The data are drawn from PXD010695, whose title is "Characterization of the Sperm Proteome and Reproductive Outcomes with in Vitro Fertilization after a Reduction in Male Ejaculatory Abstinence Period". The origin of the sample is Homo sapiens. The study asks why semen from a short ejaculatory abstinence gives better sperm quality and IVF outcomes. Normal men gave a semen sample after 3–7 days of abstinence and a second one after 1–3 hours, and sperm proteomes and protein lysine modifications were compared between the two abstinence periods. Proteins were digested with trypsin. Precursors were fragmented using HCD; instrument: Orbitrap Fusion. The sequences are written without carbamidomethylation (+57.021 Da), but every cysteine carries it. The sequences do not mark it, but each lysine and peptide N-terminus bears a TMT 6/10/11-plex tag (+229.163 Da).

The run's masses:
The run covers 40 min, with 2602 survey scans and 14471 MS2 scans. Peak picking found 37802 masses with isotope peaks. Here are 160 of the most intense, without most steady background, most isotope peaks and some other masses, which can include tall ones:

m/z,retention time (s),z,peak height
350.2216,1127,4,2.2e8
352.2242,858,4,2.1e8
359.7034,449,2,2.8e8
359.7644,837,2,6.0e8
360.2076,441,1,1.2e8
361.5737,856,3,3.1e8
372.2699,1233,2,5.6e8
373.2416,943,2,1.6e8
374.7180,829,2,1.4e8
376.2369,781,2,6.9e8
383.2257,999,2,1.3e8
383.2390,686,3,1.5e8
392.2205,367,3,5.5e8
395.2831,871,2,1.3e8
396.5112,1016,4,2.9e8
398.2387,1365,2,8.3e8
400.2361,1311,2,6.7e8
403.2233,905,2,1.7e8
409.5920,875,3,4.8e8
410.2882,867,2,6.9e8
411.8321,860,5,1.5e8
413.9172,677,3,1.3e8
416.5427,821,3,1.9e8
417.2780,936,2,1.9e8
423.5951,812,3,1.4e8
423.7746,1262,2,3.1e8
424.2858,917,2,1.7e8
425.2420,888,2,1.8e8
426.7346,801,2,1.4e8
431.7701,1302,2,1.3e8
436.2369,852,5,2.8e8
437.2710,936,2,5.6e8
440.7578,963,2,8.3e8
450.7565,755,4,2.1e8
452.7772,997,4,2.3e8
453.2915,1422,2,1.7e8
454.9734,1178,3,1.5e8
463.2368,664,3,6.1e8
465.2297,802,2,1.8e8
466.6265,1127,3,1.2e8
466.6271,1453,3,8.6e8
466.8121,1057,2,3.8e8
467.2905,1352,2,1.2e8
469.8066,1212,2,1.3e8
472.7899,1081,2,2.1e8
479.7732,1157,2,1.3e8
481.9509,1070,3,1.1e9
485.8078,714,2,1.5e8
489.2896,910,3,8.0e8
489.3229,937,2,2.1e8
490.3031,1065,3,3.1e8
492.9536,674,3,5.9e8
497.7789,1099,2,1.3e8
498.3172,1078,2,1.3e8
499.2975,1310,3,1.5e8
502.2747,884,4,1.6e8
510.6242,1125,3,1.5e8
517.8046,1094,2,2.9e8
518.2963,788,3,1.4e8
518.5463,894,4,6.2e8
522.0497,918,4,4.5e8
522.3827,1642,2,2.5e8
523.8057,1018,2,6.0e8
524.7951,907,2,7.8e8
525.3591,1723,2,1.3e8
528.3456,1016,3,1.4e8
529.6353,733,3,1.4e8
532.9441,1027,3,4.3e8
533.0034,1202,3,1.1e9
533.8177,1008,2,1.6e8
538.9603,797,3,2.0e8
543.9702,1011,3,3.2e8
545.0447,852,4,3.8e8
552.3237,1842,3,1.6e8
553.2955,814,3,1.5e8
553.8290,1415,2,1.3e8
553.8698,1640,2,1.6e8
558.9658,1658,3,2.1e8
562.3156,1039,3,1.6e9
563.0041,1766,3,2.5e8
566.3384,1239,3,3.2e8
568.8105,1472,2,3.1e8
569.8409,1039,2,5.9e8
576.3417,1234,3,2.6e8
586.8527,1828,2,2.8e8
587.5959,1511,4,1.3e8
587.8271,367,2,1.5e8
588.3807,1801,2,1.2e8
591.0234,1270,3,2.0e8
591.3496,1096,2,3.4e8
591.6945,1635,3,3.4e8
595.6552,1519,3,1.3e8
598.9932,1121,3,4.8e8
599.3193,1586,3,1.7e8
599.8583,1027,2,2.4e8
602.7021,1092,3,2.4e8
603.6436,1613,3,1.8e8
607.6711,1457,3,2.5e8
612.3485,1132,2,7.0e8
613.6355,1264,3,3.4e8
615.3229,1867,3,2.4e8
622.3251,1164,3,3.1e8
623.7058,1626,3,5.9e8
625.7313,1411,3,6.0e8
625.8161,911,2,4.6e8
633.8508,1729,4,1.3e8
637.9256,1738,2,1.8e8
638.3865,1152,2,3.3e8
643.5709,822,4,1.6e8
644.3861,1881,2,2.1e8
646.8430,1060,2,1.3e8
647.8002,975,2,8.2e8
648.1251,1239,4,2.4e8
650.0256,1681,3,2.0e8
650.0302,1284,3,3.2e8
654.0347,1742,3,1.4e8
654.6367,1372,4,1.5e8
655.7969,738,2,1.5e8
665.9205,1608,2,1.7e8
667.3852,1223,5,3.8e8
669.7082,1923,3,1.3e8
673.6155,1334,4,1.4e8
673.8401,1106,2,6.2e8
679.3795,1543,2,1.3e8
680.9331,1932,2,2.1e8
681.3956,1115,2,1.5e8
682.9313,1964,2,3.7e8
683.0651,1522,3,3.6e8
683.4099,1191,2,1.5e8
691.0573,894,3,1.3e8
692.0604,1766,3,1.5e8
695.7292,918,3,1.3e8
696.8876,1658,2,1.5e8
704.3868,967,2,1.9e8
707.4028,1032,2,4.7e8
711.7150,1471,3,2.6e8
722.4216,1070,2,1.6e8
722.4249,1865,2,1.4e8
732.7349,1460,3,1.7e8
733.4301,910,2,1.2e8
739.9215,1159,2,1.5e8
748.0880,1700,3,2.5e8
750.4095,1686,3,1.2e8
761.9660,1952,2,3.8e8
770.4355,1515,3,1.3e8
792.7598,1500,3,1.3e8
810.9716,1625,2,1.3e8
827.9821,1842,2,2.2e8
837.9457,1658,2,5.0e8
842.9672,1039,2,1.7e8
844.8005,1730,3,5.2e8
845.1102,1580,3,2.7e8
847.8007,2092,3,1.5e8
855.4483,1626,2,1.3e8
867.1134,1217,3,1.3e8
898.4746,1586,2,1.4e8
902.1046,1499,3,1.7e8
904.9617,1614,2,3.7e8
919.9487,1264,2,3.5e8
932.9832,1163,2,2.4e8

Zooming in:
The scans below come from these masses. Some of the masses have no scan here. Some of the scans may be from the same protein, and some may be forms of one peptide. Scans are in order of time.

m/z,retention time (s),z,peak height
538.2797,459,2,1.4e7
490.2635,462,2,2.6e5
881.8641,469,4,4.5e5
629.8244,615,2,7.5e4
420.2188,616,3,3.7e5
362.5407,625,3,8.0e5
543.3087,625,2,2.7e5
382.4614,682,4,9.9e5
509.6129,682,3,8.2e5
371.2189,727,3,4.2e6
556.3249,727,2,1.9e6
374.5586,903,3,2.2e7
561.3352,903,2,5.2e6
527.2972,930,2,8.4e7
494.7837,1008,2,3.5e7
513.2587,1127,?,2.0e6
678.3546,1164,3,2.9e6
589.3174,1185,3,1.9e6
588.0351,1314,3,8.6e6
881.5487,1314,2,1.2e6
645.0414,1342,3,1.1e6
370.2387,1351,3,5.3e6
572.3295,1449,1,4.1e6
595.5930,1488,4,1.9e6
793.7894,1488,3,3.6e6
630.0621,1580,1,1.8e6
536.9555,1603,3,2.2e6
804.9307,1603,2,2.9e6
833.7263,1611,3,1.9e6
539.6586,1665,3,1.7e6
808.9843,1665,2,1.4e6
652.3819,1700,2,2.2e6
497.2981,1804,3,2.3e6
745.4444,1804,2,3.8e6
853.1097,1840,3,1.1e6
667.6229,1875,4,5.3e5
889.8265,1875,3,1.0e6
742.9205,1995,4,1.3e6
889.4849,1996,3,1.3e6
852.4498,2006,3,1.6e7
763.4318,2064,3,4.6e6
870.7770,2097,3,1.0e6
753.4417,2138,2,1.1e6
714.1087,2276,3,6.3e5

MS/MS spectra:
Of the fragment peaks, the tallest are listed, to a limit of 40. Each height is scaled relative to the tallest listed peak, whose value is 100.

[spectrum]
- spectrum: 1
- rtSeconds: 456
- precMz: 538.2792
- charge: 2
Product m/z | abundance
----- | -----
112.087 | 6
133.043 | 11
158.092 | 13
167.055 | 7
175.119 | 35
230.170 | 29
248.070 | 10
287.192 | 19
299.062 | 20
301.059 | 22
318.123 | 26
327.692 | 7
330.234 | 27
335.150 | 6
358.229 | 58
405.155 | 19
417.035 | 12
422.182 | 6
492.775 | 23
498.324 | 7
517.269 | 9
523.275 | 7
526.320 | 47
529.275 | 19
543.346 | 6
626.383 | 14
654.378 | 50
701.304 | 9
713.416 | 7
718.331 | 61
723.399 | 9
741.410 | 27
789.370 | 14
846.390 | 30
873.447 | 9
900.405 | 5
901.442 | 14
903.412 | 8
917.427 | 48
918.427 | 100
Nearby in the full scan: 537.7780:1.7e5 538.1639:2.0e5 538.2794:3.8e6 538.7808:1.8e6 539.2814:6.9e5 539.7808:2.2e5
Identified fragments: 175.119 (y1) | 335.150 (y2) | 422.182 (y3) | 718.331 (y6) | 789.370 (y7) | 287.192 (b1) | 358.229 (b2) | 526.320 (b4) | 654.378 (b5) | 741.410 (b6) | 901.442 (b7) | 158.092 (y1-17) | 318.123 (y2-17) | 405.155 (y3-17) | 701.304 (y6-17) | 723.399 (b6-18) | 330.234 (a2) | 498.324 (a4) | 626.383 (a5) | 713.416 (a6) | 873.447 (a7) | 529.275 (precursor-18^2+) | 248.070 (internal SC) | 112.087 (Imm-R-17) | 133.043 (Imm-C(cam)) | 230.170 (cleaved tag)
Call: GAPAQSCR (confidence 99%)
From: Stabilizer of axonemal microtubules 1 (SAXO1, Q8IYX7)

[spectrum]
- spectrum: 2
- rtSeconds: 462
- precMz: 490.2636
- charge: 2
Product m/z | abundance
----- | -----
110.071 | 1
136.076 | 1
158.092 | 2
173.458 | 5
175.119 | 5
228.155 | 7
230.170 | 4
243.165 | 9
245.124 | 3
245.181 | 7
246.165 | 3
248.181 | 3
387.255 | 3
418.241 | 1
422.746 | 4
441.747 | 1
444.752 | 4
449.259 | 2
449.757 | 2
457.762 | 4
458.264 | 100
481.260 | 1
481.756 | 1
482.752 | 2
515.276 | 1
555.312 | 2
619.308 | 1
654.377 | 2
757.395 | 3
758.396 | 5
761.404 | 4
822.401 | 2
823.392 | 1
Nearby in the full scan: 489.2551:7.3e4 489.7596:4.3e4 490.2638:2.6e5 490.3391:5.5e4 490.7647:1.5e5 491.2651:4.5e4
Identified fragments: 175.119 (y1) | 418.241 (y4) | 619.308 (b4) | 158.092 (y1-17) | 245.124 (y2-17) | 555.312 (b4-64) | 654.377 (b5-64) | 387.255 (a2) | 458.264 (precursor-64^2+) | 481.260 (precursor-18^2+) | 481.756 (precursor-17^2+) | 230.170 (cleaved tag)
Call: ANM[Oxidation]GVSR (confidence 90%)
From: TBC1 domain family member 13 (TBC1D13, Q9NVG8)

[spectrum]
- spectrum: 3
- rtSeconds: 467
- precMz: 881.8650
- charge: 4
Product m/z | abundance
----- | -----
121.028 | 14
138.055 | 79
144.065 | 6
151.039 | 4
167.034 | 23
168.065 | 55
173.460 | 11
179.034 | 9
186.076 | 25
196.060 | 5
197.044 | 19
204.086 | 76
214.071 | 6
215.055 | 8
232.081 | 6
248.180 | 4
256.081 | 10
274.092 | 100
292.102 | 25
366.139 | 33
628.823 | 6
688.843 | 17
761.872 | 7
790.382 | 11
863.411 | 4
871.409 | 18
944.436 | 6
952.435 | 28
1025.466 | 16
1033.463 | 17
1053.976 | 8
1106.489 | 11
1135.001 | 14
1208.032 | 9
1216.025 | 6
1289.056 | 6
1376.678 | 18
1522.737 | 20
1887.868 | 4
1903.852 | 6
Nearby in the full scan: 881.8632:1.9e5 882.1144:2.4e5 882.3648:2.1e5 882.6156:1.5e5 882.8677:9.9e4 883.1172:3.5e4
Identified fragments: -
Call: no peptide assigned

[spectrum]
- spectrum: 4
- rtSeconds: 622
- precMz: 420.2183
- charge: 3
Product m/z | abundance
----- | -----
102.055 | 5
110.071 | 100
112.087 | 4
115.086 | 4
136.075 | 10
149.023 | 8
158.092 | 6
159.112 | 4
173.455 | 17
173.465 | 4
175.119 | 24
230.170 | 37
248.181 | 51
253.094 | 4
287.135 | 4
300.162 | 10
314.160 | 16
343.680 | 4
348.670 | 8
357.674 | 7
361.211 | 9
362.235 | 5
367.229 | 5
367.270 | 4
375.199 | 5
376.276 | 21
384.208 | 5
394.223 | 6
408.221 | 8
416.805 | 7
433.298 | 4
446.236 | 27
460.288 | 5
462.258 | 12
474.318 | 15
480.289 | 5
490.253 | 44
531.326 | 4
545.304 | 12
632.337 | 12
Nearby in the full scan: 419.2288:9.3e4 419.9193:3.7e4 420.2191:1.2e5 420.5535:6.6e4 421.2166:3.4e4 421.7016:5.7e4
Identified fragments: 175.119 (y1) | 375.199 (y3) | 446.236 (y4) | 545.304 (y5) | 632.337 (y6) | 361.211 (b1) | 490.253 (b2) | 314.160 (b3^2+) | 357.674 (b4^2+) | 158.092 (y1-17) | 287.135 (y2-17) | 348.670 (b4-18^2+) | 462.258 (a2) | 102.055 (Imm-E) | 110.071 (Imm-H) | 112.087 (Imm-R-17) | 230.170 (cleaved tag)
Call: MEHSVAAER (confidence 99%)
From: Acyl-coenzyme A thioesterase 11 (ACOT11, Q8WXI4)

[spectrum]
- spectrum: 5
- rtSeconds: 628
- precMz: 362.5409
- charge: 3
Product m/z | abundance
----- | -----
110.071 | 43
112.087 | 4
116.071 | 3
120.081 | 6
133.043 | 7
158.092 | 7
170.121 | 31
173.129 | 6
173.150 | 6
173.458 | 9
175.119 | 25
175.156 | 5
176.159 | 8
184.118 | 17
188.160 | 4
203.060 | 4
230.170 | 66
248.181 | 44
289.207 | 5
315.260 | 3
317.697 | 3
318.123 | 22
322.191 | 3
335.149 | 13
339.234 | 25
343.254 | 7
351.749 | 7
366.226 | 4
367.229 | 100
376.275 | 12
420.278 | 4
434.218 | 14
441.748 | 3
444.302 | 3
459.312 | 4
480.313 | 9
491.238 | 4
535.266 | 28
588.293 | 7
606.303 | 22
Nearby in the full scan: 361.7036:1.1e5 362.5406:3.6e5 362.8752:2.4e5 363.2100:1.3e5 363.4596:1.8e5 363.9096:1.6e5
Identified fragments: 175.119 (y1) | 335.149 (y2) | 434.218 (y3) | 535.266 (y4) | 606.303 (y5) | 367.229 (b1) | 184.118 (b1^2+) | 480.313 (b2) | 158.092 (y1-17) | 318.123 (y2-17) | 588.293 (y5-18) | 317.697 (b4-18^2+) | 339.234 (a1) | 110.071 (Imm-H) | 112.087 (Imm-R-17) | 133.043 (Imm-C(cam)) | 230.170 (cleaved tag)
Call: HIATVCR (confidence 99%)
From: EGF domain-specific O-linked N-acetylglucosamine transferase (EOGT, Q5NDL2)

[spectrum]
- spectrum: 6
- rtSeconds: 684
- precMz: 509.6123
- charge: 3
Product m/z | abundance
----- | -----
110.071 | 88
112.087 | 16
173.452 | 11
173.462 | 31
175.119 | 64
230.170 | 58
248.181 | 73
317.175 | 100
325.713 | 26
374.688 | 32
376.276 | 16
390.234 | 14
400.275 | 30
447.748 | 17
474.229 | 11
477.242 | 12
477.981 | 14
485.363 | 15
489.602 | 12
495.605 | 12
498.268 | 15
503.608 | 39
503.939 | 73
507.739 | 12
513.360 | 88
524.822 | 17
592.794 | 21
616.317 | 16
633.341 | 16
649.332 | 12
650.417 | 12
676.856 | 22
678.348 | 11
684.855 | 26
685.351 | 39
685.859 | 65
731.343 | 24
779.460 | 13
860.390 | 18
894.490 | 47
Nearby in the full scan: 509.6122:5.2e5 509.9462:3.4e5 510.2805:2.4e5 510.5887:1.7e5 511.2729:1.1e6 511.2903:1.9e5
Identified fragments: 175.119 (y1) | 633.341 (y5) | 317.175 (y5^2+) | 374.688 (y6^2+) | 507.739 (y8^2+) | 592.794 (y10^2+) | 400.275 (b2) | 513.360 (b3) | 650.417 (b4) | 325.713 (b4^2+) | 779.460 (b5) | 390.234 (b5^2+) | 894.490 (b6) | 447.748 (b6^2+) | 676.856 (b10^2+) | 616.317 (y5-17) | 731.343 (y6-17) | 860.390 (y7-17) | 485.363 (a3) | 503.608 (precursor-18^3+) | 503.939 (precursor-17^3+) | 110.071 (Imm-H) | 112.087 (Imm-R-17) | 230.170 (cleaved tag)
Call: LGIHEDSTNRR (confidence 99%)
From: Heat shock protein HSP 90-beta (HSP90AB1, P08238)

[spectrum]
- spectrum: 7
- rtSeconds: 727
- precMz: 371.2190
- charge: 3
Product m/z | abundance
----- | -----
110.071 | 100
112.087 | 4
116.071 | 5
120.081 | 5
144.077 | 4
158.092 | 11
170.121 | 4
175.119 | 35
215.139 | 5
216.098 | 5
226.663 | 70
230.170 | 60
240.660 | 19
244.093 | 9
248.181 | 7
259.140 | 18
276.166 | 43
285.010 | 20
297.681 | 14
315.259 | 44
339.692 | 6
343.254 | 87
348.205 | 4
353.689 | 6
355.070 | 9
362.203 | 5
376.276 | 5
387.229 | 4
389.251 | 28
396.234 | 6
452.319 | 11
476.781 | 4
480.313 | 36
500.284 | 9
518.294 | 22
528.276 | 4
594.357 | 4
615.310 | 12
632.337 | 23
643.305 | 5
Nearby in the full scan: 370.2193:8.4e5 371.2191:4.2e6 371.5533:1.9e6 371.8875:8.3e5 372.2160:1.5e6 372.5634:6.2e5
Identified fragments: 175.119 (y1) | 276.166 (y2) | 389.251 (y3) | 518.294 (y4) | 632.337 (y5) | 343.254 (b1) | 480.313 (b2) | 240.660 (b2^2+) | 594.357 (b3) | 297.681 (b3^2+) | 362.203 (b4^2+) | 158.092 (y1-17) | 259.140 (y2-17) | 500.284 (y4-18) | 615.310 (y5-17) | 353.689 (b4-17^2+) | 315.259 (a1) | 452.319 (a2) | 215.139 (internal IT) | 216.098 (internal NE-28) | 244.093 (internal NE) | 110.071 (Imm-H) | 112.087 (Imm-R-17) | 230.170 (cleaved tag)
Call: LHNEITR (confidence 99%)
From: Intraflagellar transport protein 57 homolog (IFT57, Q9NWB7)

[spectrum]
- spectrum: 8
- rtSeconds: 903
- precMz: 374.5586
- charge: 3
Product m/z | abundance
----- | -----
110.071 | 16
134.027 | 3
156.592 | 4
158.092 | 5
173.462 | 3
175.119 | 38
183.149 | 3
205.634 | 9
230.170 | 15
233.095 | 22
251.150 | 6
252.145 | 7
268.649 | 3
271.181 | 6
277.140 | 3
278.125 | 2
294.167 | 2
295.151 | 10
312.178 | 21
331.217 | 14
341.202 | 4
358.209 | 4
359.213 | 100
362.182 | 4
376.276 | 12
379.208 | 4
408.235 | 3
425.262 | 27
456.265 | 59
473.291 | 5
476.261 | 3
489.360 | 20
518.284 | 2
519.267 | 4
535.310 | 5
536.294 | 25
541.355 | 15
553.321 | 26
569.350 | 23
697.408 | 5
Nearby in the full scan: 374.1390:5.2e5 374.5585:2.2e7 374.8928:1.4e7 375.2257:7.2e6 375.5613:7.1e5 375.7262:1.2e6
Identified fragments: 175.119 (y1) | 312.178 (y2) | 156.592 (y2^2+) | 425.262 (y3) | 553.321 (y4) | 359.213 (b1) | 456.265 (b2) | 569.350 (b3) | 697.408 (b4) | 158.092 (y1-17) | 294.167 (y2-18) | 295.151 (y2-17) | 408.235 (y3-17) | 535.310 (y4-18) | 536.294 (y4-17) | 268.649 (y4-17^2+) | 331.217 (a1) | 541.355 (a3) | 251.150 (internal LH) | 379.208 (internal QLH) | 110.071 (Imm-H) | 230.170 (cleaved tag)
Call: EPIQLHR (confidence 99%)
From: Carbonic anhydrase 4 (CA4, P22748)

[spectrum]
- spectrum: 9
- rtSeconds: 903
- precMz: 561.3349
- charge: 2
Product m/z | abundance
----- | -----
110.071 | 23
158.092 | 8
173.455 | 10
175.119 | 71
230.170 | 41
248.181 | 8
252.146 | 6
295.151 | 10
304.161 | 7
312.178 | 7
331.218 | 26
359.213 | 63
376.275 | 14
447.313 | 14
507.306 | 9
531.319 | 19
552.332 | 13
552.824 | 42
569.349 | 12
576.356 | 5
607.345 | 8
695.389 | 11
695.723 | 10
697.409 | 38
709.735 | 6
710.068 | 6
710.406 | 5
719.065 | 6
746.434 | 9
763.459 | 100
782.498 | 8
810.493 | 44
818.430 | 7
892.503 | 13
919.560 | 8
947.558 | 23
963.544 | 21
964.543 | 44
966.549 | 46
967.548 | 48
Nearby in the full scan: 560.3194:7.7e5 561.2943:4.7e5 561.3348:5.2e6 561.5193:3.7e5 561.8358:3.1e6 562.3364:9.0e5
Same neutral mass as scan 8, in a different charge state and at about the same time. Recurring here: that scan's b1, b3, b4, y1 and y2.
Identified fragments: 175.119 (y1) | 312.178 (y2) | 763.459 (y6) | 359.213 (b1) | 569.349 (b3) | 697.409 (b4) | 810.493 (b5) | 947.558 (b6) | 158.092 (y1-17) | 295.151 (y2-17) | 746.434 (y6-17) | 331.218 (a1) | 782.498 (a5) | 919.560 (a6) | 552.332 (precursor-18^2+) | 552.824 (precursor-17^2+) | 110.071 (Imm-H) | 230.170 (cleaved tag)
Call: EPIQLHR (confidence 98%)
From: Carbonic anhydrase 4 (CA4, P22748)

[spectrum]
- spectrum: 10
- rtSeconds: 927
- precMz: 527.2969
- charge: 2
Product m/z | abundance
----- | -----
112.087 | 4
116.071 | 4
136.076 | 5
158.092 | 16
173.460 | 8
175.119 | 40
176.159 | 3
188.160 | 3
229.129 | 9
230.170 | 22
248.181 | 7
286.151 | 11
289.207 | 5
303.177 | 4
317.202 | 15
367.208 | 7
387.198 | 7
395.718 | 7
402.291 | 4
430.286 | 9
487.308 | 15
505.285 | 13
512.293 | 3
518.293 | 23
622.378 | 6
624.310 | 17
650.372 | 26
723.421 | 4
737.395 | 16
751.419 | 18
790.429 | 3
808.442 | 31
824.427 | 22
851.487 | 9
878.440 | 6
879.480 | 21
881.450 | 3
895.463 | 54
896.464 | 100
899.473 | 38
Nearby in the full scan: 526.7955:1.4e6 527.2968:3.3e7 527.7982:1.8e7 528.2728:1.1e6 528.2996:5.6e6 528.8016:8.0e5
Identified fragments: 175.119 (y1) | 303.177 (y3) | 624.310 (y6) | 737.395 (y7) | 317.202 (b1) | 430.286 (b2) | 487.308 (b3) | 650.372 (b4) | 751.419 (b5) | 808.442 (b6) | 879.480 (b7) | 158.092 (y1-17) | 229.129 (y2-17) | 286.151 (y3-17) | 387.198 (y4-17) | 790.429 (b6-18) | 289.207 (a1) | 402.291 (a2) | 622.378 (a4) | 723.421 (a5) | 851.487 (a7) | 518.293 (precursor-18^2+) | 112.087 (Imm-R-17) | 136.076 (Imm-Y) | 230.170 (cleaved tag)
Call: SLGYTGAR (confidence 99%)
From: Thiosulfate:glutathione sulfurtransferase (TSTD1, Q8NFU3)

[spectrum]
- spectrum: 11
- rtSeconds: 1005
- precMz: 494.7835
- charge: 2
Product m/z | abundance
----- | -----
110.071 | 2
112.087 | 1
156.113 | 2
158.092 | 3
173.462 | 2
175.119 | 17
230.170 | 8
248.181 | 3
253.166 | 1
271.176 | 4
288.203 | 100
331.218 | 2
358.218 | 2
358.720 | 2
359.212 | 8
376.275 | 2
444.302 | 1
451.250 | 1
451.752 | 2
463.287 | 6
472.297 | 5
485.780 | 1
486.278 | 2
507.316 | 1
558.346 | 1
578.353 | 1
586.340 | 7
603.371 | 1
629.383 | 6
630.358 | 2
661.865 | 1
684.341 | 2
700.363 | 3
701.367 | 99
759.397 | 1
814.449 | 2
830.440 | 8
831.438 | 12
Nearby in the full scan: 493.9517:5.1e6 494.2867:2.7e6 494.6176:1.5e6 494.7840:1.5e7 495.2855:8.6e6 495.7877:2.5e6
Identified fragments: -
Call: unassigned

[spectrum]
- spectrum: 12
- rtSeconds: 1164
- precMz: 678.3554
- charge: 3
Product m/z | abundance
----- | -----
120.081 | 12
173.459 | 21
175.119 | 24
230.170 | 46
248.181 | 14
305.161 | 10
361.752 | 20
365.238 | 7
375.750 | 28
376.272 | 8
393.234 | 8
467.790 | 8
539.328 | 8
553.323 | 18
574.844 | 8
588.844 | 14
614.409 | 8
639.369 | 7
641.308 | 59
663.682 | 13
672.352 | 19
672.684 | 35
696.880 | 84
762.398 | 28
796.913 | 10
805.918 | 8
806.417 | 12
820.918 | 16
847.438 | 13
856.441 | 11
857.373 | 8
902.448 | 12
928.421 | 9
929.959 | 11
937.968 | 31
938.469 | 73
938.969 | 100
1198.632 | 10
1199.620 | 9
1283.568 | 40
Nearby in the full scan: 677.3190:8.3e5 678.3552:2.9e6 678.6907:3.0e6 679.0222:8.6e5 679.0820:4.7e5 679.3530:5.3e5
Identified fragments: 175.119 (y1) | 641.308 (y5) | 928.421 (y8) | 1283.568 (y12) | 820.918 (y13^2+) | 393.234 (b1) | 375.750 (b2^2+) | 467.790 (b4^2+) | 553.323 (b6^2+) | 588.844 (b7^2+) | 639.369 (b8^2+) | 696.880 (b9^2+) | 762.398 (b10^2+) | 805.918 (b11^2+) | 856.441 (b12^2+) | 305.161 (y2-17) | 796.913 (b11-18^2+) | 847.438 (b12-18^2+) | 365.238 (a1) | 672.352 (precursor-18^3+) | 672.684 (precursor-17^3+) | 120.081 (Imm-F) | 230.170 (cleaved tag) | 806.417 (b11^2+ iso1)
Call: YKPSGNATDMSTFR (confidence 99%)
From: Intraflagellar transport protein 81 homolog (IFT81, Q8WYA0)

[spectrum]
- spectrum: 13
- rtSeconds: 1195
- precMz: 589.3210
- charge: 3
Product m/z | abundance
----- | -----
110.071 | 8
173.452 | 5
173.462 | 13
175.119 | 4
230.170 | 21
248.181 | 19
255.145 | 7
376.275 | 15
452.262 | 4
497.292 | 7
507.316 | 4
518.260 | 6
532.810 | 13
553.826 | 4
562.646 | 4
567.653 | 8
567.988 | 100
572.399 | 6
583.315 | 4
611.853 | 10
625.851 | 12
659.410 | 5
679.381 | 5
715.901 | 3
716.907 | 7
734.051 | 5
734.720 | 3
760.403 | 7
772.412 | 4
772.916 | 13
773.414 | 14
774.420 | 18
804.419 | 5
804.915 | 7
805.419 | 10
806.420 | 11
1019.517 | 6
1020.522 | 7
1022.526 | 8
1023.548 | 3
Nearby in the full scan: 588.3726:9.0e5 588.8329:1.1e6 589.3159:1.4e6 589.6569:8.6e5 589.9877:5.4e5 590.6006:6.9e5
Identified fragments: 175.119 (y1) | 497.292 (b4^2+) | 532.810 (b5^2+) | 625.851 (b6^2+) | 255.145 (y2-17) | 452.262 (y4-64) | 567.988 (precursor-64^3+) | 583.315 (precursor-18^3+) | 230.170 (cleaved tag)
Call: DKYQAWPM[Oxidation]PR (confidence 90%)
From: Stabilizer of axonemal microtubules 1 (SAXO1, Q8IYX7)

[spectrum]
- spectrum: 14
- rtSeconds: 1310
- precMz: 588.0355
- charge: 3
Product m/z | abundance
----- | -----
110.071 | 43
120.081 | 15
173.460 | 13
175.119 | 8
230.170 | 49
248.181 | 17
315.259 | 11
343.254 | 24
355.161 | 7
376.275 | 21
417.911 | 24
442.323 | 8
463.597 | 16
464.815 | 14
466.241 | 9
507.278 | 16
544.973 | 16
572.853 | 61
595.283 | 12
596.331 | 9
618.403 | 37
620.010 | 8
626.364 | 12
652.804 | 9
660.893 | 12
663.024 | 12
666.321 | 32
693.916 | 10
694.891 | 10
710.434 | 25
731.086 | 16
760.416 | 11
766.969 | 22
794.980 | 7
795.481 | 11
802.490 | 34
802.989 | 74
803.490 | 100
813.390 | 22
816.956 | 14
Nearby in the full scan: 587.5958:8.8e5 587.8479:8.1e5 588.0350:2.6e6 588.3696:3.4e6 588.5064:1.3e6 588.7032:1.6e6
Identified fragments: 376.275 (y1) | 618.403 (y3) | 660.893 (y7^2+) | 710.434 (y8^2+) | 343.254 (b1) | 442.323 (b2) | 572.853 (b6^2+) | 693.916 (b8^2+) | 315.259 (a1) | 230.170 (cleaved tag)
Call: IVTKEDLEK (confidence 98%)
From: Dynein axonemal intermediate chain 4 (DNAI4, Q5VTH9)

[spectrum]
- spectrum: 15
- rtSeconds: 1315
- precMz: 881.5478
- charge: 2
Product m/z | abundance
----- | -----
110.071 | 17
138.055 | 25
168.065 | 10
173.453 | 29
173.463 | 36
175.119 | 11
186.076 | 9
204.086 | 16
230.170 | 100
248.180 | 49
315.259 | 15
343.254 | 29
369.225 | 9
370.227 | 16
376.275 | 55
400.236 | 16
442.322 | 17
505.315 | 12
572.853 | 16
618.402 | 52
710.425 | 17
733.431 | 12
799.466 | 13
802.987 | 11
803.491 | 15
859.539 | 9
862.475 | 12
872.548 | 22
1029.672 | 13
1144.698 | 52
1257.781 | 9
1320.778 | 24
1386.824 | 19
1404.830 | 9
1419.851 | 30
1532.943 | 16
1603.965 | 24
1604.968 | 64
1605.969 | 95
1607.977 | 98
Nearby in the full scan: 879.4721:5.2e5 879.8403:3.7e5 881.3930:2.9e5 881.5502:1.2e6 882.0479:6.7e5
The same neutral mass as scan 14, at another charge and at about the same time. The peaks in common include that scan's b1, b2, b6^2+, y1, y3 and y8^2+.
Identified fragments: 376.275 (y1) | 505.315 (y2) | 618.402 (y3) | 733.431 (y4) | 862.475 (y5) | 1320.778 (y7) | 1419.851 (y8) | 710.425 (y8^2+) | 343.254 (b1) | 442.322 (b2) | 1029.672 (b5) | 1144.698 (b6) | 572.853 (b6^2+) | 1257.781 (b7) | 1386.824 (b8) | 315.259 (a1) | 872.548 (precursor-18^2+) | 230.170 (cleaved tag)
Call: IVTKEDLEK (confidence 99%)
From: Dynein axonemal intermediate chain 4 (DNAI4, Q5VTH9)

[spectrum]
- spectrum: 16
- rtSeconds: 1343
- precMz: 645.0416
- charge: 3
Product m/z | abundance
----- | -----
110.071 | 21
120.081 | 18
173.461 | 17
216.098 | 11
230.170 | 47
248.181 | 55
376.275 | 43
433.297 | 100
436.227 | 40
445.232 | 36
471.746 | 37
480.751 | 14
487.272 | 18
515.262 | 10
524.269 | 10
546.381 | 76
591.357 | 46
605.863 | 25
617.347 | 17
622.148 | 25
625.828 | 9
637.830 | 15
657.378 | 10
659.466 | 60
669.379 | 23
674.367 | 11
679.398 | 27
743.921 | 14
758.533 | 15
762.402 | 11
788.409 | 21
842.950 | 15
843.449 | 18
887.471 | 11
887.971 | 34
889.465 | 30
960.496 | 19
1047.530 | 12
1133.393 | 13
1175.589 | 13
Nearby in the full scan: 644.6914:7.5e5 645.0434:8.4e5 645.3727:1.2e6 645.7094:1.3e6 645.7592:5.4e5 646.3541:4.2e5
Identified fragments: 376.275 (y1) | 433.297 (y2) | 546.381 (y3) | 659.466 (y4) | 758.533 (y5) | 617.347 (b4) | 674.367 (b5) | 788.409 (b6) | 889.465 (b7) | 960.496 (b8) | 1047.530 (b9) | 1175.589 (b10) | 230.170 (cleaved tag)
Call: ATSQGNTASQVILGK (confidence 99%)
From: Androglobin (ADGB, Q8N7X0)

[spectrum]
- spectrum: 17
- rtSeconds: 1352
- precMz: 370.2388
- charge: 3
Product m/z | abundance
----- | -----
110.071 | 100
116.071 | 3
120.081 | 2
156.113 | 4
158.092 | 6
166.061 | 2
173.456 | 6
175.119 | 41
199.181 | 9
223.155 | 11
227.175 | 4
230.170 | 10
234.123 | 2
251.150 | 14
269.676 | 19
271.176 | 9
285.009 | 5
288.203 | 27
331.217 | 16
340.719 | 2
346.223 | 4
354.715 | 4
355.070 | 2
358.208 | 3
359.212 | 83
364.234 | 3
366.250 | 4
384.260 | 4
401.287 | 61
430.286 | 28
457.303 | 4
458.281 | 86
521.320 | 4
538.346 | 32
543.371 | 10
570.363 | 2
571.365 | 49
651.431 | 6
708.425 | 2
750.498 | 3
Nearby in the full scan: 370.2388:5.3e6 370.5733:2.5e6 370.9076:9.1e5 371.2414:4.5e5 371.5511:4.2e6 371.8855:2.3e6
Identified fragments: 175.119 (y1) | 288.203 (y2) | 401.287 (y3) | 538.346 (y4) | 269.676 (y4^2+) | 651.431 (y5) | 750.498 (y6) | 359.212 (b1) | 458.281 (b2) | 571.365 (b3) | 708.425 (b4) | 354.715 (b4^2+) | 158.092 (y1-17) | 271.176 (y2-17) | 384.260 (y3-17) | 521.320 (y4-17) | 331.217 (a1) | 430.286 (a2) | 543.371 (a3) | 364.234 (precursor-18^3+) | 199.181 (internal LL-28) | 223.155 (internal LH-28) | 227.175 (internal LL) | 251.150 (internal LH) | 110.071 (Imm-H) | 230.170 (cleaved tag)
Call: EVLHLLR (confidence 99%)
From: Intraflagellar transport protein 56 (IFT56, A0AVF1) (or a close relative)

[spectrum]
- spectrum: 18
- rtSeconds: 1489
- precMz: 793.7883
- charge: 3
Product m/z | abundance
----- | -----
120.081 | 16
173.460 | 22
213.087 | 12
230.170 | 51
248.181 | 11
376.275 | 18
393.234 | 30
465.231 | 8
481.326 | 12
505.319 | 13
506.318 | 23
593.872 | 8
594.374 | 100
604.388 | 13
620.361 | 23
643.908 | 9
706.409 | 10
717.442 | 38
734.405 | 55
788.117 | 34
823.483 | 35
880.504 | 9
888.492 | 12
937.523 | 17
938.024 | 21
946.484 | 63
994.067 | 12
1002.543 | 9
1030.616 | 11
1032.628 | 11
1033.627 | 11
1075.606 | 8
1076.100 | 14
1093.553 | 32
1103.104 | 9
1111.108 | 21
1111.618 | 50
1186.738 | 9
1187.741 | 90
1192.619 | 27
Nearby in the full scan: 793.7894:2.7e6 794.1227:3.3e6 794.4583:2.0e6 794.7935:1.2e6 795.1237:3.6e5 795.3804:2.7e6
Identified fragments: 376.275 (y1) | 505.319 (y2) | 604.388 (y3) | 481.326 (y4^2+) | 1187.741 (y6) | 594.374 (y6^2+) | 643.908 (y7^2+) | 717.442 (y8^2+) | 823.483 (y10^2+) | 880.504 (y11^2+) | 937.523 (y12^2+) | 994.067 (y13^2+) | 393.234 (b1) | 506.318 (b2) | 620.361 (b3) | 734.405 (b4) | 946.484 (b6) | 1093.553 (b7) | 1192.619 (b8) | 888.492 (b11^2+) | 938.024 (b12^2+) | 1002.543 (b13^2+) | 706.409 (a4) | 788.117 (precursor-17^3+) | 213.087 (internal PD) | 120.081 (Imm-F) | 230.170 (cleaved tag)
Call: YINNPDFVPEKVEK (confidence 99%)
From: Dynein axonemal heavy chain 6 (DNAH6, Q9C0G6)

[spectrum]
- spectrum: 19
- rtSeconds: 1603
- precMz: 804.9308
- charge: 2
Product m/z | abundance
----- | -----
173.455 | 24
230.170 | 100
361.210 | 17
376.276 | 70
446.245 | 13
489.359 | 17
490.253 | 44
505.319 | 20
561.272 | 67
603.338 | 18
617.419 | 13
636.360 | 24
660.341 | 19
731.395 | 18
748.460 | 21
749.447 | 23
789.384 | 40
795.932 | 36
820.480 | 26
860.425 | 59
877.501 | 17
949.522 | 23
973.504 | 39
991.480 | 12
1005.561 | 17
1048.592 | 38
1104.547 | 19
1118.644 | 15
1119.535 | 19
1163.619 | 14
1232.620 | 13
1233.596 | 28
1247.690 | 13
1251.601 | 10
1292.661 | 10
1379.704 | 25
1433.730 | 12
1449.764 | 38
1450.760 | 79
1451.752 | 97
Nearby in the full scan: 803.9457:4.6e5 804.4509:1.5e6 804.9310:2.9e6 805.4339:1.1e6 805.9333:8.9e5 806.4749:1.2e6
Identified fragments: 376.276 (y1) | 505.319 (y2) | 636.360 (y3) | 749.447 (y4) | 820.480 (y5) | 949.522 (y6) | 1048.592 (y7) | 1163.619 (y8) | 1292.661 (y9) | 446.245 (b2) | 561.272 (b3) | 660.341 (b4) | 789.384 (b5) | 860.425 (b6) | 973.504 (b7) | 1104.547 (b8) | 1233.596 (b9) | 795.932 (precursor-18^2+) | 230.170 (cleaved tag)
Call: SEDVEALMEK (confidence 99%)
From: Dynein axonemal heavy chain 6 (DNAH6, Q9C0G6)
Likely also present: MELQEMQLK [z=2] - 489.359 (y2) | 490.253 (b2) | 603.338 (b3) | 617.419 (y3) | 731.395 (b4) | 748.460 (y4) | 877.501 (y5) | 991.480 (b6) | 1005.561 (y6) | 1118.644 (y7) | 1119.535 (b7) | 1232.620 (b8) | 1247.690 (y8)

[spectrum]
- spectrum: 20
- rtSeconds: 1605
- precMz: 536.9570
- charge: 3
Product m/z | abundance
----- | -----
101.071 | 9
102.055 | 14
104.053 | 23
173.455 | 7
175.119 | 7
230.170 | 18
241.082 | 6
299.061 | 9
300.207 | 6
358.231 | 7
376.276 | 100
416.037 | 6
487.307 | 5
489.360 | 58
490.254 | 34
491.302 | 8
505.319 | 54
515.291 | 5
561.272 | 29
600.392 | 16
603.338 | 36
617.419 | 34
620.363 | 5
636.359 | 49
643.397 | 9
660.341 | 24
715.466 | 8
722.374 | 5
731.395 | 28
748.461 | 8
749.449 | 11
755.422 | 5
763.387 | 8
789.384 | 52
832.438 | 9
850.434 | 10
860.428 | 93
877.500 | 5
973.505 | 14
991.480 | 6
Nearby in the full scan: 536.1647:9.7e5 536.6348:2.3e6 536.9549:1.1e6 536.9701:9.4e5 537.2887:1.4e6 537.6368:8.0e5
The same neutral mass as scan 19, in a different charge state and at about the same time. Shared peaks include scan 19's b4, b5, b6, b7, y1, y2, y3 and y4.
Identified fragments: 376.276 (y1) | 505.319 (y2) | 636.359 (y3) | 749.449 (y4) | 561.272 (b3) | 660.341 (b4) | 789.384 (b5) | 860.428 (b6) | 973.505 (b7) | 487.307 (y2-18) | 102.055 (Imm-E) | 104.053 (Imm-M) | 230.170 (cleaved tag)
Call: SEDVEALMEK (confidence 99%)
From: Dynein axonemal heavy chain 6 (DNAH6, Q9C0G6)
Likely also present: MELQEMQLK [z=3] - 489.360 (y2) | 490.254 (b2) | 603.338 (b3) | 617.419 (y3) | 731.395 (b4) | 748.461 (y4) | 877.500 (y5) | 991.480 (b6)

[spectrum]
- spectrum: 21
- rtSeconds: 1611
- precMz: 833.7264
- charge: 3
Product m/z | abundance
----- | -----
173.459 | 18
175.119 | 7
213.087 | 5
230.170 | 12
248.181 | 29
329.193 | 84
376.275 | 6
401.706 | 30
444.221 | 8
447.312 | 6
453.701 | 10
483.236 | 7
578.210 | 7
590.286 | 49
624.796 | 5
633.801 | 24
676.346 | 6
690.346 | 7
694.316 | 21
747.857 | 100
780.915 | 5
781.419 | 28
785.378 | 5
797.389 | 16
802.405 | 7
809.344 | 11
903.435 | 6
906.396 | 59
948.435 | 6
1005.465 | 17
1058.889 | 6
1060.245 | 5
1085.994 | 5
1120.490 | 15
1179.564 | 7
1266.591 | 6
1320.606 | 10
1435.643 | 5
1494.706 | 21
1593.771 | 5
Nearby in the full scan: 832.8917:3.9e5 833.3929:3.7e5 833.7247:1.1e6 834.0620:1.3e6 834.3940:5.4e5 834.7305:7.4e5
Identified fragments: 175.119 (y1) | 329.193 (y3) | 444.221 (y4) | 694.316 (y6) | 809.344 (y7) | 906.396 (y8) | 453.701 (y8^2+) | 1005.465 (y9) | 1120.490 (y10) | 1320.606 (y12) | 1435.643 (y13) | 802.405 (b4) | 401.706 (b4^2+) | 483.236 (b5^2+) | 1179.564 (b7) | 590.286 (b7^2+) | 1266.591 (b8) | 633.801 (b8^2+) | 690.346 (b9^2+) | 1494.706 (b10) | 747.857 (b10^2+) | 1593.771 (b11) | 797.389 (b11^2+) | 903.435 (b13^2+) | 1085.994 (b16^2+) | 785.378 (b4-17) | 948.435 (b5-17) | 624.796 (b8-18^2+) | 213.087 (internal PD) | 578.210 (internal PDSYN[Deamidated]) | 230.170 (cleaved tag)
Call: DRWDYVDSIDVPDSYN[Deamidated]GPR (confidence 99%)
From: Serine/threonine-protein phosphatase with EF-hands 1 (PPEF1, O14829)

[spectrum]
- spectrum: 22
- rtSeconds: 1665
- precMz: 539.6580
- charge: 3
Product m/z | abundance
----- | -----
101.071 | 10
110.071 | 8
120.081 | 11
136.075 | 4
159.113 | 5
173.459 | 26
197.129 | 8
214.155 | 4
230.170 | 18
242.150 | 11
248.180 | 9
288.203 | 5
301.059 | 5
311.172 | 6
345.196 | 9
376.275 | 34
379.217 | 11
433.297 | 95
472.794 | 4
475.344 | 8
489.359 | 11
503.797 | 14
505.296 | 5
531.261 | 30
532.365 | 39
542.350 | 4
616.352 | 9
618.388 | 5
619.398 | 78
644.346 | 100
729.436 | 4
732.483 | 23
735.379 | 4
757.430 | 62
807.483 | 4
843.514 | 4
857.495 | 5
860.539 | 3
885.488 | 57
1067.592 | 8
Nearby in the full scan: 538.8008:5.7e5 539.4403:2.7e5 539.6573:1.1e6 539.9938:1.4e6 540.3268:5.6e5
Identified fragments: 376.275 (y1) | 433.297 (y2) | 532.365 (y3) | 619.398 (y4) | 732.483 (y5) | 860.539 (y6) | 345.196 (b1) | 531.261 (b3) | 644.346 (b4) | 757.430 (b5) | 885.488 (b6) | 843.514 (y6-17) | 1067.592 (b8-18) | 616.352 (a4) | 729.436 (a5) | 857.495 (a6) | 214.155 (internal LQ-28) | 242.150 (internal LQ) | 101.071 (Imm-Q) | 230.170 (cleaved tag)
Call: N[Deamidated]GEILQISVGK (confidence 99%)
From: Thioredoxin-related transmembrane protein 4 (TMX4, Q9H1E5)

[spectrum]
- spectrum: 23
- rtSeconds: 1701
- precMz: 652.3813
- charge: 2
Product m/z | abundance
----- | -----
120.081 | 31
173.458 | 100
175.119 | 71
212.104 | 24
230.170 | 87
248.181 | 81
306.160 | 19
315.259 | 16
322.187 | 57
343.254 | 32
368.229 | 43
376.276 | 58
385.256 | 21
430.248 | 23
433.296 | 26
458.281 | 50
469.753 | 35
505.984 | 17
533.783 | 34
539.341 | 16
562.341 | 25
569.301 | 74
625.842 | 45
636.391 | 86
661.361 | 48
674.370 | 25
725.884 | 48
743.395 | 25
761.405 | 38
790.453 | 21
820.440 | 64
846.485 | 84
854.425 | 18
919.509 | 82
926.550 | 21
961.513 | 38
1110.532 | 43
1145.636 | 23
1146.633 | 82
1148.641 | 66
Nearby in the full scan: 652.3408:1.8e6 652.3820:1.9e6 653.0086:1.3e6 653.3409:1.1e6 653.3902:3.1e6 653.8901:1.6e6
Identified fragments: 175.119 (y1) | 385.256 (y3) | 846.485 (y8) | 961.513 (y9) | 343.254 (b1) | 458.281 (b2) | 820.440 (b6) | 919.509 (b7) | 368.229 (y3-17) | 315.259 (a1) | 120.081 (Imm-F) | 230.170 (cleaved tag)
Call: LDFGSAVPLR (confidence 99%)
From: Deleted in lung and esophageal cancer protein 1 (DLEC1, Q9Y238)
Likely also present: EAPFSFSDPNPYK [z=3] - 376.276 (y1) | 430.248 (b2) | 539.341 (y2) | 636.391 (y3) | 674.370 (b4) | 761.405 (b5) | 1110.532 (b8)

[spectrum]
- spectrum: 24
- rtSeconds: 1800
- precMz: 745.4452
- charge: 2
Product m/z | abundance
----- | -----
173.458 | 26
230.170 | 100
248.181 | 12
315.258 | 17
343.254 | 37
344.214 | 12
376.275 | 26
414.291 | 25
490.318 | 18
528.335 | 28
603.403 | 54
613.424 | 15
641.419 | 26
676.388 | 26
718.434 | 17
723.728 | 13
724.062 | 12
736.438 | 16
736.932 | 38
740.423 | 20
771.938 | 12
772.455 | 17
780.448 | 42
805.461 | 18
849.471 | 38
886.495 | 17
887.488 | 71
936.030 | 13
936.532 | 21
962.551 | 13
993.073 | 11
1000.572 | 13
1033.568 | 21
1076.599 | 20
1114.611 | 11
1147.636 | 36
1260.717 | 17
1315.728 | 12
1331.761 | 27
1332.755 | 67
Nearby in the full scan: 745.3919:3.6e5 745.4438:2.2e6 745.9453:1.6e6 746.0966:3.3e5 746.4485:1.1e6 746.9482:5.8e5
Identified fragments: 376.275 (y1) | 490.318 (y2) | 603.403 (y3) | 718.434 (y4) | 849.471 (y5) | 962.551 (y6) | 1076.599 (y7) | 1147.636 (y8) | 343.254 (b1) | 414.291 (b2) | 528.335 (b3) | 641.419 (b4) | 772.455 (b5) | 887.488 (b6) | 1000.572 (b7) | 1114.611 (b8) | 315.258 (a1) | 613.424 (a4) | 736.438 (precursor-18^2+) | 736.932 (precursor-17^2+) | 230.170 (cleaved tag)
Call: LANIMDLNK (confidence 99%)
From: Serine/threonine-protein phosphatase with EF-hands 1 (PPEF1, O14829)

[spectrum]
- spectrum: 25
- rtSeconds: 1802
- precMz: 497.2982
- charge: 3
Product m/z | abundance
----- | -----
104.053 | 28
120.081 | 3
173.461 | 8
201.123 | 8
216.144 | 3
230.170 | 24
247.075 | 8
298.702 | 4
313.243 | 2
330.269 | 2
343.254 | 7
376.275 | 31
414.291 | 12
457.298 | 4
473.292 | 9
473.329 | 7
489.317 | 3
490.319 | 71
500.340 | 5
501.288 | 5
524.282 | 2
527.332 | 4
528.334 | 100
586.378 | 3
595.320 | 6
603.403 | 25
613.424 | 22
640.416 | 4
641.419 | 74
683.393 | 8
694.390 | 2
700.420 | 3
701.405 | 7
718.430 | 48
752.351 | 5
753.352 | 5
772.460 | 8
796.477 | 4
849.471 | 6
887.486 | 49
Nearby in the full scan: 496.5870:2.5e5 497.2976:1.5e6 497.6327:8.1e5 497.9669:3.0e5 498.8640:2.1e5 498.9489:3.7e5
Same neutral mass as scan 24, at another charge and at about the same time. Recurring here: scan 24's b4, b5, b6, y1, y2, y3, y4 and y5.
Identified fragments: 376.275 (y1) | 490.319 (y2) | 603.403 (y3) | 718.430 (y4) | 849.471 (y5) | 343.254 (b1) | 414.291 (b2) | 528.334 (b3) | 641.419 (b4) | 772.460 (b5) | 887.486 (b6) | 473.292 (y2-17) | 586.378 (y3-17) | 700.420 (y4-18) | 701.405 (y4-17) | 500.340 (a3) | 613.424 (a4) | 247.075 (internal MD) | 104.053 (Imm-M) | 230.170 (cleaved tag)
Call: LANIMDLNK (confidence 99%)
From: Serine/threonine-protein phosphatase with EF-hands 1 (PPEF1, O14829)

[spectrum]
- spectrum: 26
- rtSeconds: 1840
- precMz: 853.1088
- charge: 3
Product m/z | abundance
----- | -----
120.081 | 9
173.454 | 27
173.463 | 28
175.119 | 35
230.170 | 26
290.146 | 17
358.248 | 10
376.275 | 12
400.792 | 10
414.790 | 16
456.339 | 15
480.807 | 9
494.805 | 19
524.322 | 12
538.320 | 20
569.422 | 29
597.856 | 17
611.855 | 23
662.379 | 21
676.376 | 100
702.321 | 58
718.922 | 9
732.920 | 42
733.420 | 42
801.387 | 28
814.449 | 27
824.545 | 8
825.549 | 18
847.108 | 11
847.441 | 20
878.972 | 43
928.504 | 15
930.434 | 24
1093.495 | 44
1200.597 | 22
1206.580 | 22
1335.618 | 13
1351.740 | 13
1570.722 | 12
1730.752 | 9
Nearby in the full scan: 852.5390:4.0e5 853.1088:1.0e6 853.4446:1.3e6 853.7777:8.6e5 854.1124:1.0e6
Identified fragments: 175.119 (y1) | 290.146 (y2) | 702.321 (y5) | 801.387 (y6) | 930.434 (y7) | 1093.495 (y8) | 1206.580 (y9) | 1335.618 (y10) | 358.248 (b2^2+) | 414.790 (b3^2+) | 494.805 (b4^2+) | 538.320 (b5^2+) | 611.855 (b6^2+) | 1351.740 (b7) | 676.376 (b7^2+) | 732.920 (b8^2+) | 814.449 (b9^2+) | 878.972 (b10^2+) | 928.504 (b11^2+) | 847.108 (precursor-18^3+) | 847.441 (precursor-17^3+) | 120.081 (Imm-F) | 230.170 (cleaved tag) | 733.420 (b8^2+ iso1)
Call: KQLCSFEIYEVPWEDR (confidence 99%)
From: Cystatin-S (CST4, P01036)

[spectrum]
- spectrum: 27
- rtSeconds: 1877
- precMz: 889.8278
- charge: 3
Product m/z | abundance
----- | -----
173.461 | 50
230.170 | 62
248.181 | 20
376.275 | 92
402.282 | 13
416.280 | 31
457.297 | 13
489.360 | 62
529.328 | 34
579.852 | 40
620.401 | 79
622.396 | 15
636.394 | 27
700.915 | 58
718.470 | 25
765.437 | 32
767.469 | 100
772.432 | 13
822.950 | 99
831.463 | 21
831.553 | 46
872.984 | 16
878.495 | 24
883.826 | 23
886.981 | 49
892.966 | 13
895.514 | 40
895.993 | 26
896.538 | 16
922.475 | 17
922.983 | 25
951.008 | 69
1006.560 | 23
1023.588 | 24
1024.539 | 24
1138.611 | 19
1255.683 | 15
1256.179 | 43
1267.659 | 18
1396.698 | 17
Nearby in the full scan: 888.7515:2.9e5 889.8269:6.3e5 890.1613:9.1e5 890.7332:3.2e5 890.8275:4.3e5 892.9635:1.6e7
Identified fragments: 376.275 (y1) | 489.360 (y2) | 620.401 (y3) | 767.469 (y4) | 1023.588 (y6) | 1138.611 (y7) | 1267.659 (y8) | 1396.698 (y9) | 718.470 (b2) | 831.553 (b3) | 416.280 (b3^2+) | 529.328 (b5^2+) | 579.852 (b6^2+) | 636.394 (b7^2+) | 700.915 (b8^2+) | 765.437 (b9^2+) | 822.950 (b10^2+) | 886.981 (b11^2+) | 951.008 (b12^2+) | 1024.539 (b13^2+) | 878.495 (y5-17) | 1006.560 (y6-17) | 883.826 (precursor-18^3+) | 230.170 (cleaved tag)
Call: MKIPETLEEDQQFMLK (confidence 99%)
From: Translocation protein SEC63 homolog (SEC63, Q9UGP8)

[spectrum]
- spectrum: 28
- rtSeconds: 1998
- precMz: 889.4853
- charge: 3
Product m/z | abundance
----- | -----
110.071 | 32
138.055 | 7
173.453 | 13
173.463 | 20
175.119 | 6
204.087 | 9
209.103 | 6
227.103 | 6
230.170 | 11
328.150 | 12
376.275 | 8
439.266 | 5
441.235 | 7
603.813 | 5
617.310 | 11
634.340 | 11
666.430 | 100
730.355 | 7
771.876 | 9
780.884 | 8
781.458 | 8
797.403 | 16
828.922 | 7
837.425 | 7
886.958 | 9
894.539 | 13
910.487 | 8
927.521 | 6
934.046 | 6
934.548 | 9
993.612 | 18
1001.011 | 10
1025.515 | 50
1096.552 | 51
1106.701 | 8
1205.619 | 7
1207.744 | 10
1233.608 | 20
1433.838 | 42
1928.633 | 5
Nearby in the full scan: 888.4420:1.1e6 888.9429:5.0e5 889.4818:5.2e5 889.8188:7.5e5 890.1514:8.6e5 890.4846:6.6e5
Identified fragments: 175.119 (y1) | 666.430 (y6) | 781.458 (y7) | 894.539 (y8) | 993.612 (y9) | 1106.701 (y10) | 1207.744 (y11) | 1433.838 (y13) | 634.340 (b3) | 797.403 (b4) | 910.487 (b5) | 1025.515 (b6) | 1096.552 (b7) | 1233.608 (b8) | 617.310 (b8^2+) | 730.355 (b10^2+) | 780.884 (b11^2+) | 837.425 (b12^2+) | 886.958 (b13^2+) | 1001.011 (b15^2+) | 439.266 (y4-17) | 771.876 (b11-18^2+) | 1205.619 (a8) | 209.103 (internal AH) | 227.103 (internal PE) | 328.150 (internal PET) | 441.235 (internal PETI) | 110.071 (Imm-H) | 230.170 (cleaved tag)
Call: FQEYIDAHPETIVLDPLPAIR (confidence 99%)
From: Inositol-tetrakisphosphate 1-kinase (ITPK1, Q13572)

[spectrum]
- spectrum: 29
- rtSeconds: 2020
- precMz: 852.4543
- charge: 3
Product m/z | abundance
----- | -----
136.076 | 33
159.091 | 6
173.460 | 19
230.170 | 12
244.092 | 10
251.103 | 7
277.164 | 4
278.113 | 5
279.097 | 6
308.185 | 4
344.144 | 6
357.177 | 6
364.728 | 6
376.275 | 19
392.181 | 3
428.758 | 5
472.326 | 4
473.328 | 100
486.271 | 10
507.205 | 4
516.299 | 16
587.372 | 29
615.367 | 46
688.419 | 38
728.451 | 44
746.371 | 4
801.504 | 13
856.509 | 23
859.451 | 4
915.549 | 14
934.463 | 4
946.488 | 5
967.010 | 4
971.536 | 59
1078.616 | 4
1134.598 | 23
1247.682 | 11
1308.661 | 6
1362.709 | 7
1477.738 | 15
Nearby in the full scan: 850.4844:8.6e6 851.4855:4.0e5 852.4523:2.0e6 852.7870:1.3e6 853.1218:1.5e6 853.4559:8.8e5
Identified fragments: 376.275 (y1) | 473.328 (y2) | 587.372 (y3) | 688.419 (y4) | 801.504 (y5) | 915.549 (y6) | 1078.616 (y7) | 1308.661 (y9) | 516.299 (b3) | 615.367 (b4) | 728.451 (b5) | 856.509 (b6) | 971.536 (b7) | 1134.598 (b8) | 1247.682 (b9) | 1362.709 (b10) | 1477.738 (b11) | 244.092 (internal QD) | 251.103 (internal DY-28) | 278.113 (internal YN) | 279.097 (internal DY) | 344.144 (internal LDD) | 357.177 (internal LQD) | 392.181 (internal DYL) | 507.205 (internal DYLD) | 136.076 (Imm-Y) | 230.170 (cleaved tag)
Call: TANVLQDYLDDYNLTNPK (confidence 99%)
From: Dynein axonemal heavy chain 6 (DNAH6, Q9C0G6)

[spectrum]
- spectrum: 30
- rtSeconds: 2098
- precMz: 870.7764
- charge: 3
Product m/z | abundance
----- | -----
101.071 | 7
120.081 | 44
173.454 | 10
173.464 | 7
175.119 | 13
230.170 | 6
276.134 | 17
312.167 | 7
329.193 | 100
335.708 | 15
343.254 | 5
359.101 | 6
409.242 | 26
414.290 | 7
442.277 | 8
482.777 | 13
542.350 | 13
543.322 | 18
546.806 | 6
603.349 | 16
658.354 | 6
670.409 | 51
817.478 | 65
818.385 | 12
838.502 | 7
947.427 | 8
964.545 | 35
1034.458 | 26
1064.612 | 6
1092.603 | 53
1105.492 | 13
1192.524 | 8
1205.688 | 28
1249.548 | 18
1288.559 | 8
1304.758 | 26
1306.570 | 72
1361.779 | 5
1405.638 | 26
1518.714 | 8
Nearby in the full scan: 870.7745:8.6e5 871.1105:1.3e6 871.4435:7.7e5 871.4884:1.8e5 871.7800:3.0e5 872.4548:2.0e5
Identified fragments: 175.119 (y1) | 329.193 (y3) | 442.277 (y4) | 543.322 (y5) | 658.354 (y6) | 818.385 (y7) | 947.427 (y8) | 1034.458 (y9) | 1105.492 (y10) | 1192.524 (y11) | 1249.548 (y12) | 1306.570 (y13) | 1405.638 (y14) | 1518.714 (y15) | 343.254 (b1) | 414.290 (b2) | 542.350 (b3) | 670.409 (b4) | 817.478 (b5) | 964.545 (b6) | 1092.603 (b7) | 1205.688 (b8) | 1304.758 (b9) | 1361.779 (b10) | 312.167 (y3-17) | 1288.559 (y13-18) | 1064.612 (a7) | 276.134 (internal QF) | 101.071 (Imm-Q) | 120.081 (Imm-F) | 230.170 (cleaved tag)
Call: IAQQFFQLVGGSASECDTIPGR (confidence 99%)
From: Intraflagellar transport protein 56 (IFT56, A0AVF1)

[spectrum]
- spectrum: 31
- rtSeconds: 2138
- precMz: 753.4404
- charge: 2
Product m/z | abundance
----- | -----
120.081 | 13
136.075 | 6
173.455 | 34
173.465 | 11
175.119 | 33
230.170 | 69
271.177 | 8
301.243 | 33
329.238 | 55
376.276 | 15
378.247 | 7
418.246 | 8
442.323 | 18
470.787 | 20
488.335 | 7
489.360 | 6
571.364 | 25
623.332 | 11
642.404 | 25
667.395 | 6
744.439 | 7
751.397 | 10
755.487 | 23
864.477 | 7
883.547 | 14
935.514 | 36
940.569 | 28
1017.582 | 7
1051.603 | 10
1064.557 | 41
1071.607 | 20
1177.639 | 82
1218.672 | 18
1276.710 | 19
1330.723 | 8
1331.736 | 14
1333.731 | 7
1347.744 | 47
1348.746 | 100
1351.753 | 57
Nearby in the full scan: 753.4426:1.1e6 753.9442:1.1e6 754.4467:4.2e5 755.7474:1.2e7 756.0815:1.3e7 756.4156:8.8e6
Identified fragments: 175.119 (y1) | 623.332 (y5) | 751.397 (y6) | 864.477 (y7) | 935.514 (y8) | 1064.557 (y9) | 1177.639 (y10) | 329.238 (b1) | 442.323 (b2) | 571.364 (b3) | 642.404 (b4) | 755.487 (b5) | 883.547 (b6) | 940.569 (b7) | 1071.607 (b8) | 1218.672 (b9) | 271.177 (y2-17) | 418.246 (y3-17) | 301.243 (a1) | 744.439 (precursor-18^2+) | 120.081 (Imm-F) | 230.170 (cleaved tag)
Call: VIEALQGMFIR (confidence 99%)
From: Probable E3 ubiquitin-protein ligase HERC1 (HERC1, Q15751)

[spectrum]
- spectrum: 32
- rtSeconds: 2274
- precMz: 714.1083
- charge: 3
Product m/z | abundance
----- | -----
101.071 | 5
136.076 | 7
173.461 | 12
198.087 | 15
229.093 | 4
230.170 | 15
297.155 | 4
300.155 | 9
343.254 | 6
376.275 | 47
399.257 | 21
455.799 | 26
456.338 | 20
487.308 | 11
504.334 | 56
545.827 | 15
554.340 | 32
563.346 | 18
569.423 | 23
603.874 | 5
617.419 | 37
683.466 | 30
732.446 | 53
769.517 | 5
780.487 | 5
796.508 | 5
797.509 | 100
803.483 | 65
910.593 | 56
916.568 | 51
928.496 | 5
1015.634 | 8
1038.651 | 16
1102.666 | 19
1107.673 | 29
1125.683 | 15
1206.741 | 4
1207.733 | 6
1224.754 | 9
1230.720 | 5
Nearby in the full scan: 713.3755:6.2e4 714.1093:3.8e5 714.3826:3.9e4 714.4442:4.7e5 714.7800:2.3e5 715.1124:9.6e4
Identified fragments: 376.275 (y1) | 504.334 (y2) | 617.419 (y3) | 732.446 (y4) | 803.483 (y5) | 916.568 (y6) | 1015.634 (y7) | 1102.666 (y8) | 1230.720 (y9) | 343.254 (b1) | 456.338 (b2) | 569.423 (b3) | 683.466 (b4) | 797.509 (b5) | 910.593 (b6) | 1038.651 (b7) | 1125.683 (b8) | 1224.754 (b9) | 487.308 (y2-17) | 780.487 (b5-17) | 1107.673 (b8-18) | 1206.741 (b9-18) | 1207.733 (b9-17) | 769.517 (a5) | 229.093 (internal NN) | 300.155 (internal LAD) | 101.071 (Imm-Q) | 230.170 (cleaved tag)
Call: LILNNLQSVLADLQK (confidence 99%)
From: Dynein axonemal heavy chain 6 (DNAH6, Q9C0G6)

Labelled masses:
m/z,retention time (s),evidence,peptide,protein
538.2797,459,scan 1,GAPAQSCR,SAXO1
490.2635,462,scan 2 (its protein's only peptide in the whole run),ANM[Oxidation]GVSR,TBC1D13 (rests on one peptide)
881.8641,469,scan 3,unlabelled,-
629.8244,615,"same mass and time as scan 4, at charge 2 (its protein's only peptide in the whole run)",MEHSVAAER,ACOT11 (rests on one peptide)
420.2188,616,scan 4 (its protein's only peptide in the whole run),MEHSVAAER,ACOT11 (rests on one peptide)
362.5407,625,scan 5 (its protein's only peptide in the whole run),HIATVCR,EOGT (rests on one peptide)
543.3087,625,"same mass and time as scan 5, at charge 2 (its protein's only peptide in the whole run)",HIATVCR,EOGT (rests on one peptide)
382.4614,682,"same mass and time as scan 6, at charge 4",LGIHEDSTNRR,HSP90AB1
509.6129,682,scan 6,LGIHEDSTNRR,HSP90AB1
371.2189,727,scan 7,LHNEITR,IFT57
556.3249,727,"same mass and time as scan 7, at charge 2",LHNEITR,IFT57
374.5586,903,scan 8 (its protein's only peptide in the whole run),EPIQLHR,CA4 (rests on one peptide)
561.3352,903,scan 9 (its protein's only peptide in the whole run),EPIQLHR,CA4 (rests on one peptide)
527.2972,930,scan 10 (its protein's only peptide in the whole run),SLGYTGAR,TSTD1 (rests on one peptide)
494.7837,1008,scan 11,unlabelled,-
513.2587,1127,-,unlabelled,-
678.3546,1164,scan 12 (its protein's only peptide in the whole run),YKPSGNATDMSTFR,IFT81 (rests on one peptide)
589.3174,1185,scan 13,DKYQAWPM[Oxidation]PR,SAXO1
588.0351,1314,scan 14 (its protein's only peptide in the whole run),IVTKEDLEK,DNAI4 (rests on one peptide)
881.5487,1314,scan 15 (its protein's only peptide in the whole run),IVTKEDLEK,DNAI4 (rests on one peptide)
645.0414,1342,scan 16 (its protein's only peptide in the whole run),ATSQGNTASQVILGK,ADGB (rests on one peptide)
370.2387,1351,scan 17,EVLHLLR,IFT56 (or a close relative)
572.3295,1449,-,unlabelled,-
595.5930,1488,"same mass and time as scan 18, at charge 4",YINNPDFVPEKVEK,DNAH6
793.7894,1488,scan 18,YINNPDFVPEKVEK,DNAH6
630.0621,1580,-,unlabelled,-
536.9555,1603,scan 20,SEDVEALMEK,DNAH6
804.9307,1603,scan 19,SEDVEALMEK,DNAH6
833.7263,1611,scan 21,DRWDYVDSIDVPDSYN[Deamidated]GPR,PPEF1
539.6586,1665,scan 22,N[Deamidated]GEILQISVGK,TMX4
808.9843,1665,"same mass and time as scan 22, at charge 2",N[Deamidated]GEILQISVGK,TMX4
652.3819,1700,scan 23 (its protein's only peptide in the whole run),LDFGSAVPLR,DLEC1 (rests on one peptide)
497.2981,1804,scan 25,LANIMDLNK,PPEF1
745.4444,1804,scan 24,LANIMDLNK,PPEF1
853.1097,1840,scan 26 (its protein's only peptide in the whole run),KQLCSFEIYEVPWEDR,CST4 (rests on one peptide)
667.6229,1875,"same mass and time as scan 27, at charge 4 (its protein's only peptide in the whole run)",MKIPETLEEDQQFMLK,SEC63 (rests on one peptide)
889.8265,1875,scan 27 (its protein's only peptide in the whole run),MKIPETLEEDQQFMLK,SEC63 (rests on one peptide)
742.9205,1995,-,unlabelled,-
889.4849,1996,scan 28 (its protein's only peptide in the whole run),FQEYIDAHPETIVLDPLPAIR,ITPK1 (rests on one peptide)
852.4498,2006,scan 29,TANVLQDYLDDYNLTNPK,DNAH6
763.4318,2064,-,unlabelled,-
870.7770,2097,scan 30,IAQQFFQLVGGSASECDTIPGR,IFT56
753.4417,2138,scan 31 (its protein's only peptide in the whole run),VIEALQGMFIR,HERC1 (rests on one peptide)
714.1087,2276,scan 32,LILNNLQSVLADLQK,DNAH6

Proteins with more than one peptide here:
- Scans 1 and 13: 2 peptides of Stabilizer of axonemal microtubules 1 (SAXO1, Q8IYX7). These scans cover residues 276-285 and 316-323 of its 474 residues.
- Scans 17 and 30: 2 peptides of Intraflagellar transport protein 56 (IFT56, A0AVF1). These scans cover residues 341-362 and 523-529 of its 554 residues. 1 of the peptides could also come from a close relative.
- Scans 18, 19, 20, 29 and 32: 4 peptides of Dynein axonemal heavy chain 6 (DNAH6, Q9C0G6). These scans cover residues 843-857, 2398-2415, 2724-2733 and 2860-2873 of its 4158 residues.
- Scans 21, 24 and 25: 2 peptides of Serine/threonine-protein phosphatase with EF-hands 1 (PPEF1, O14829). These scans cover residues 93-111 and 614-622 of its 653 residues.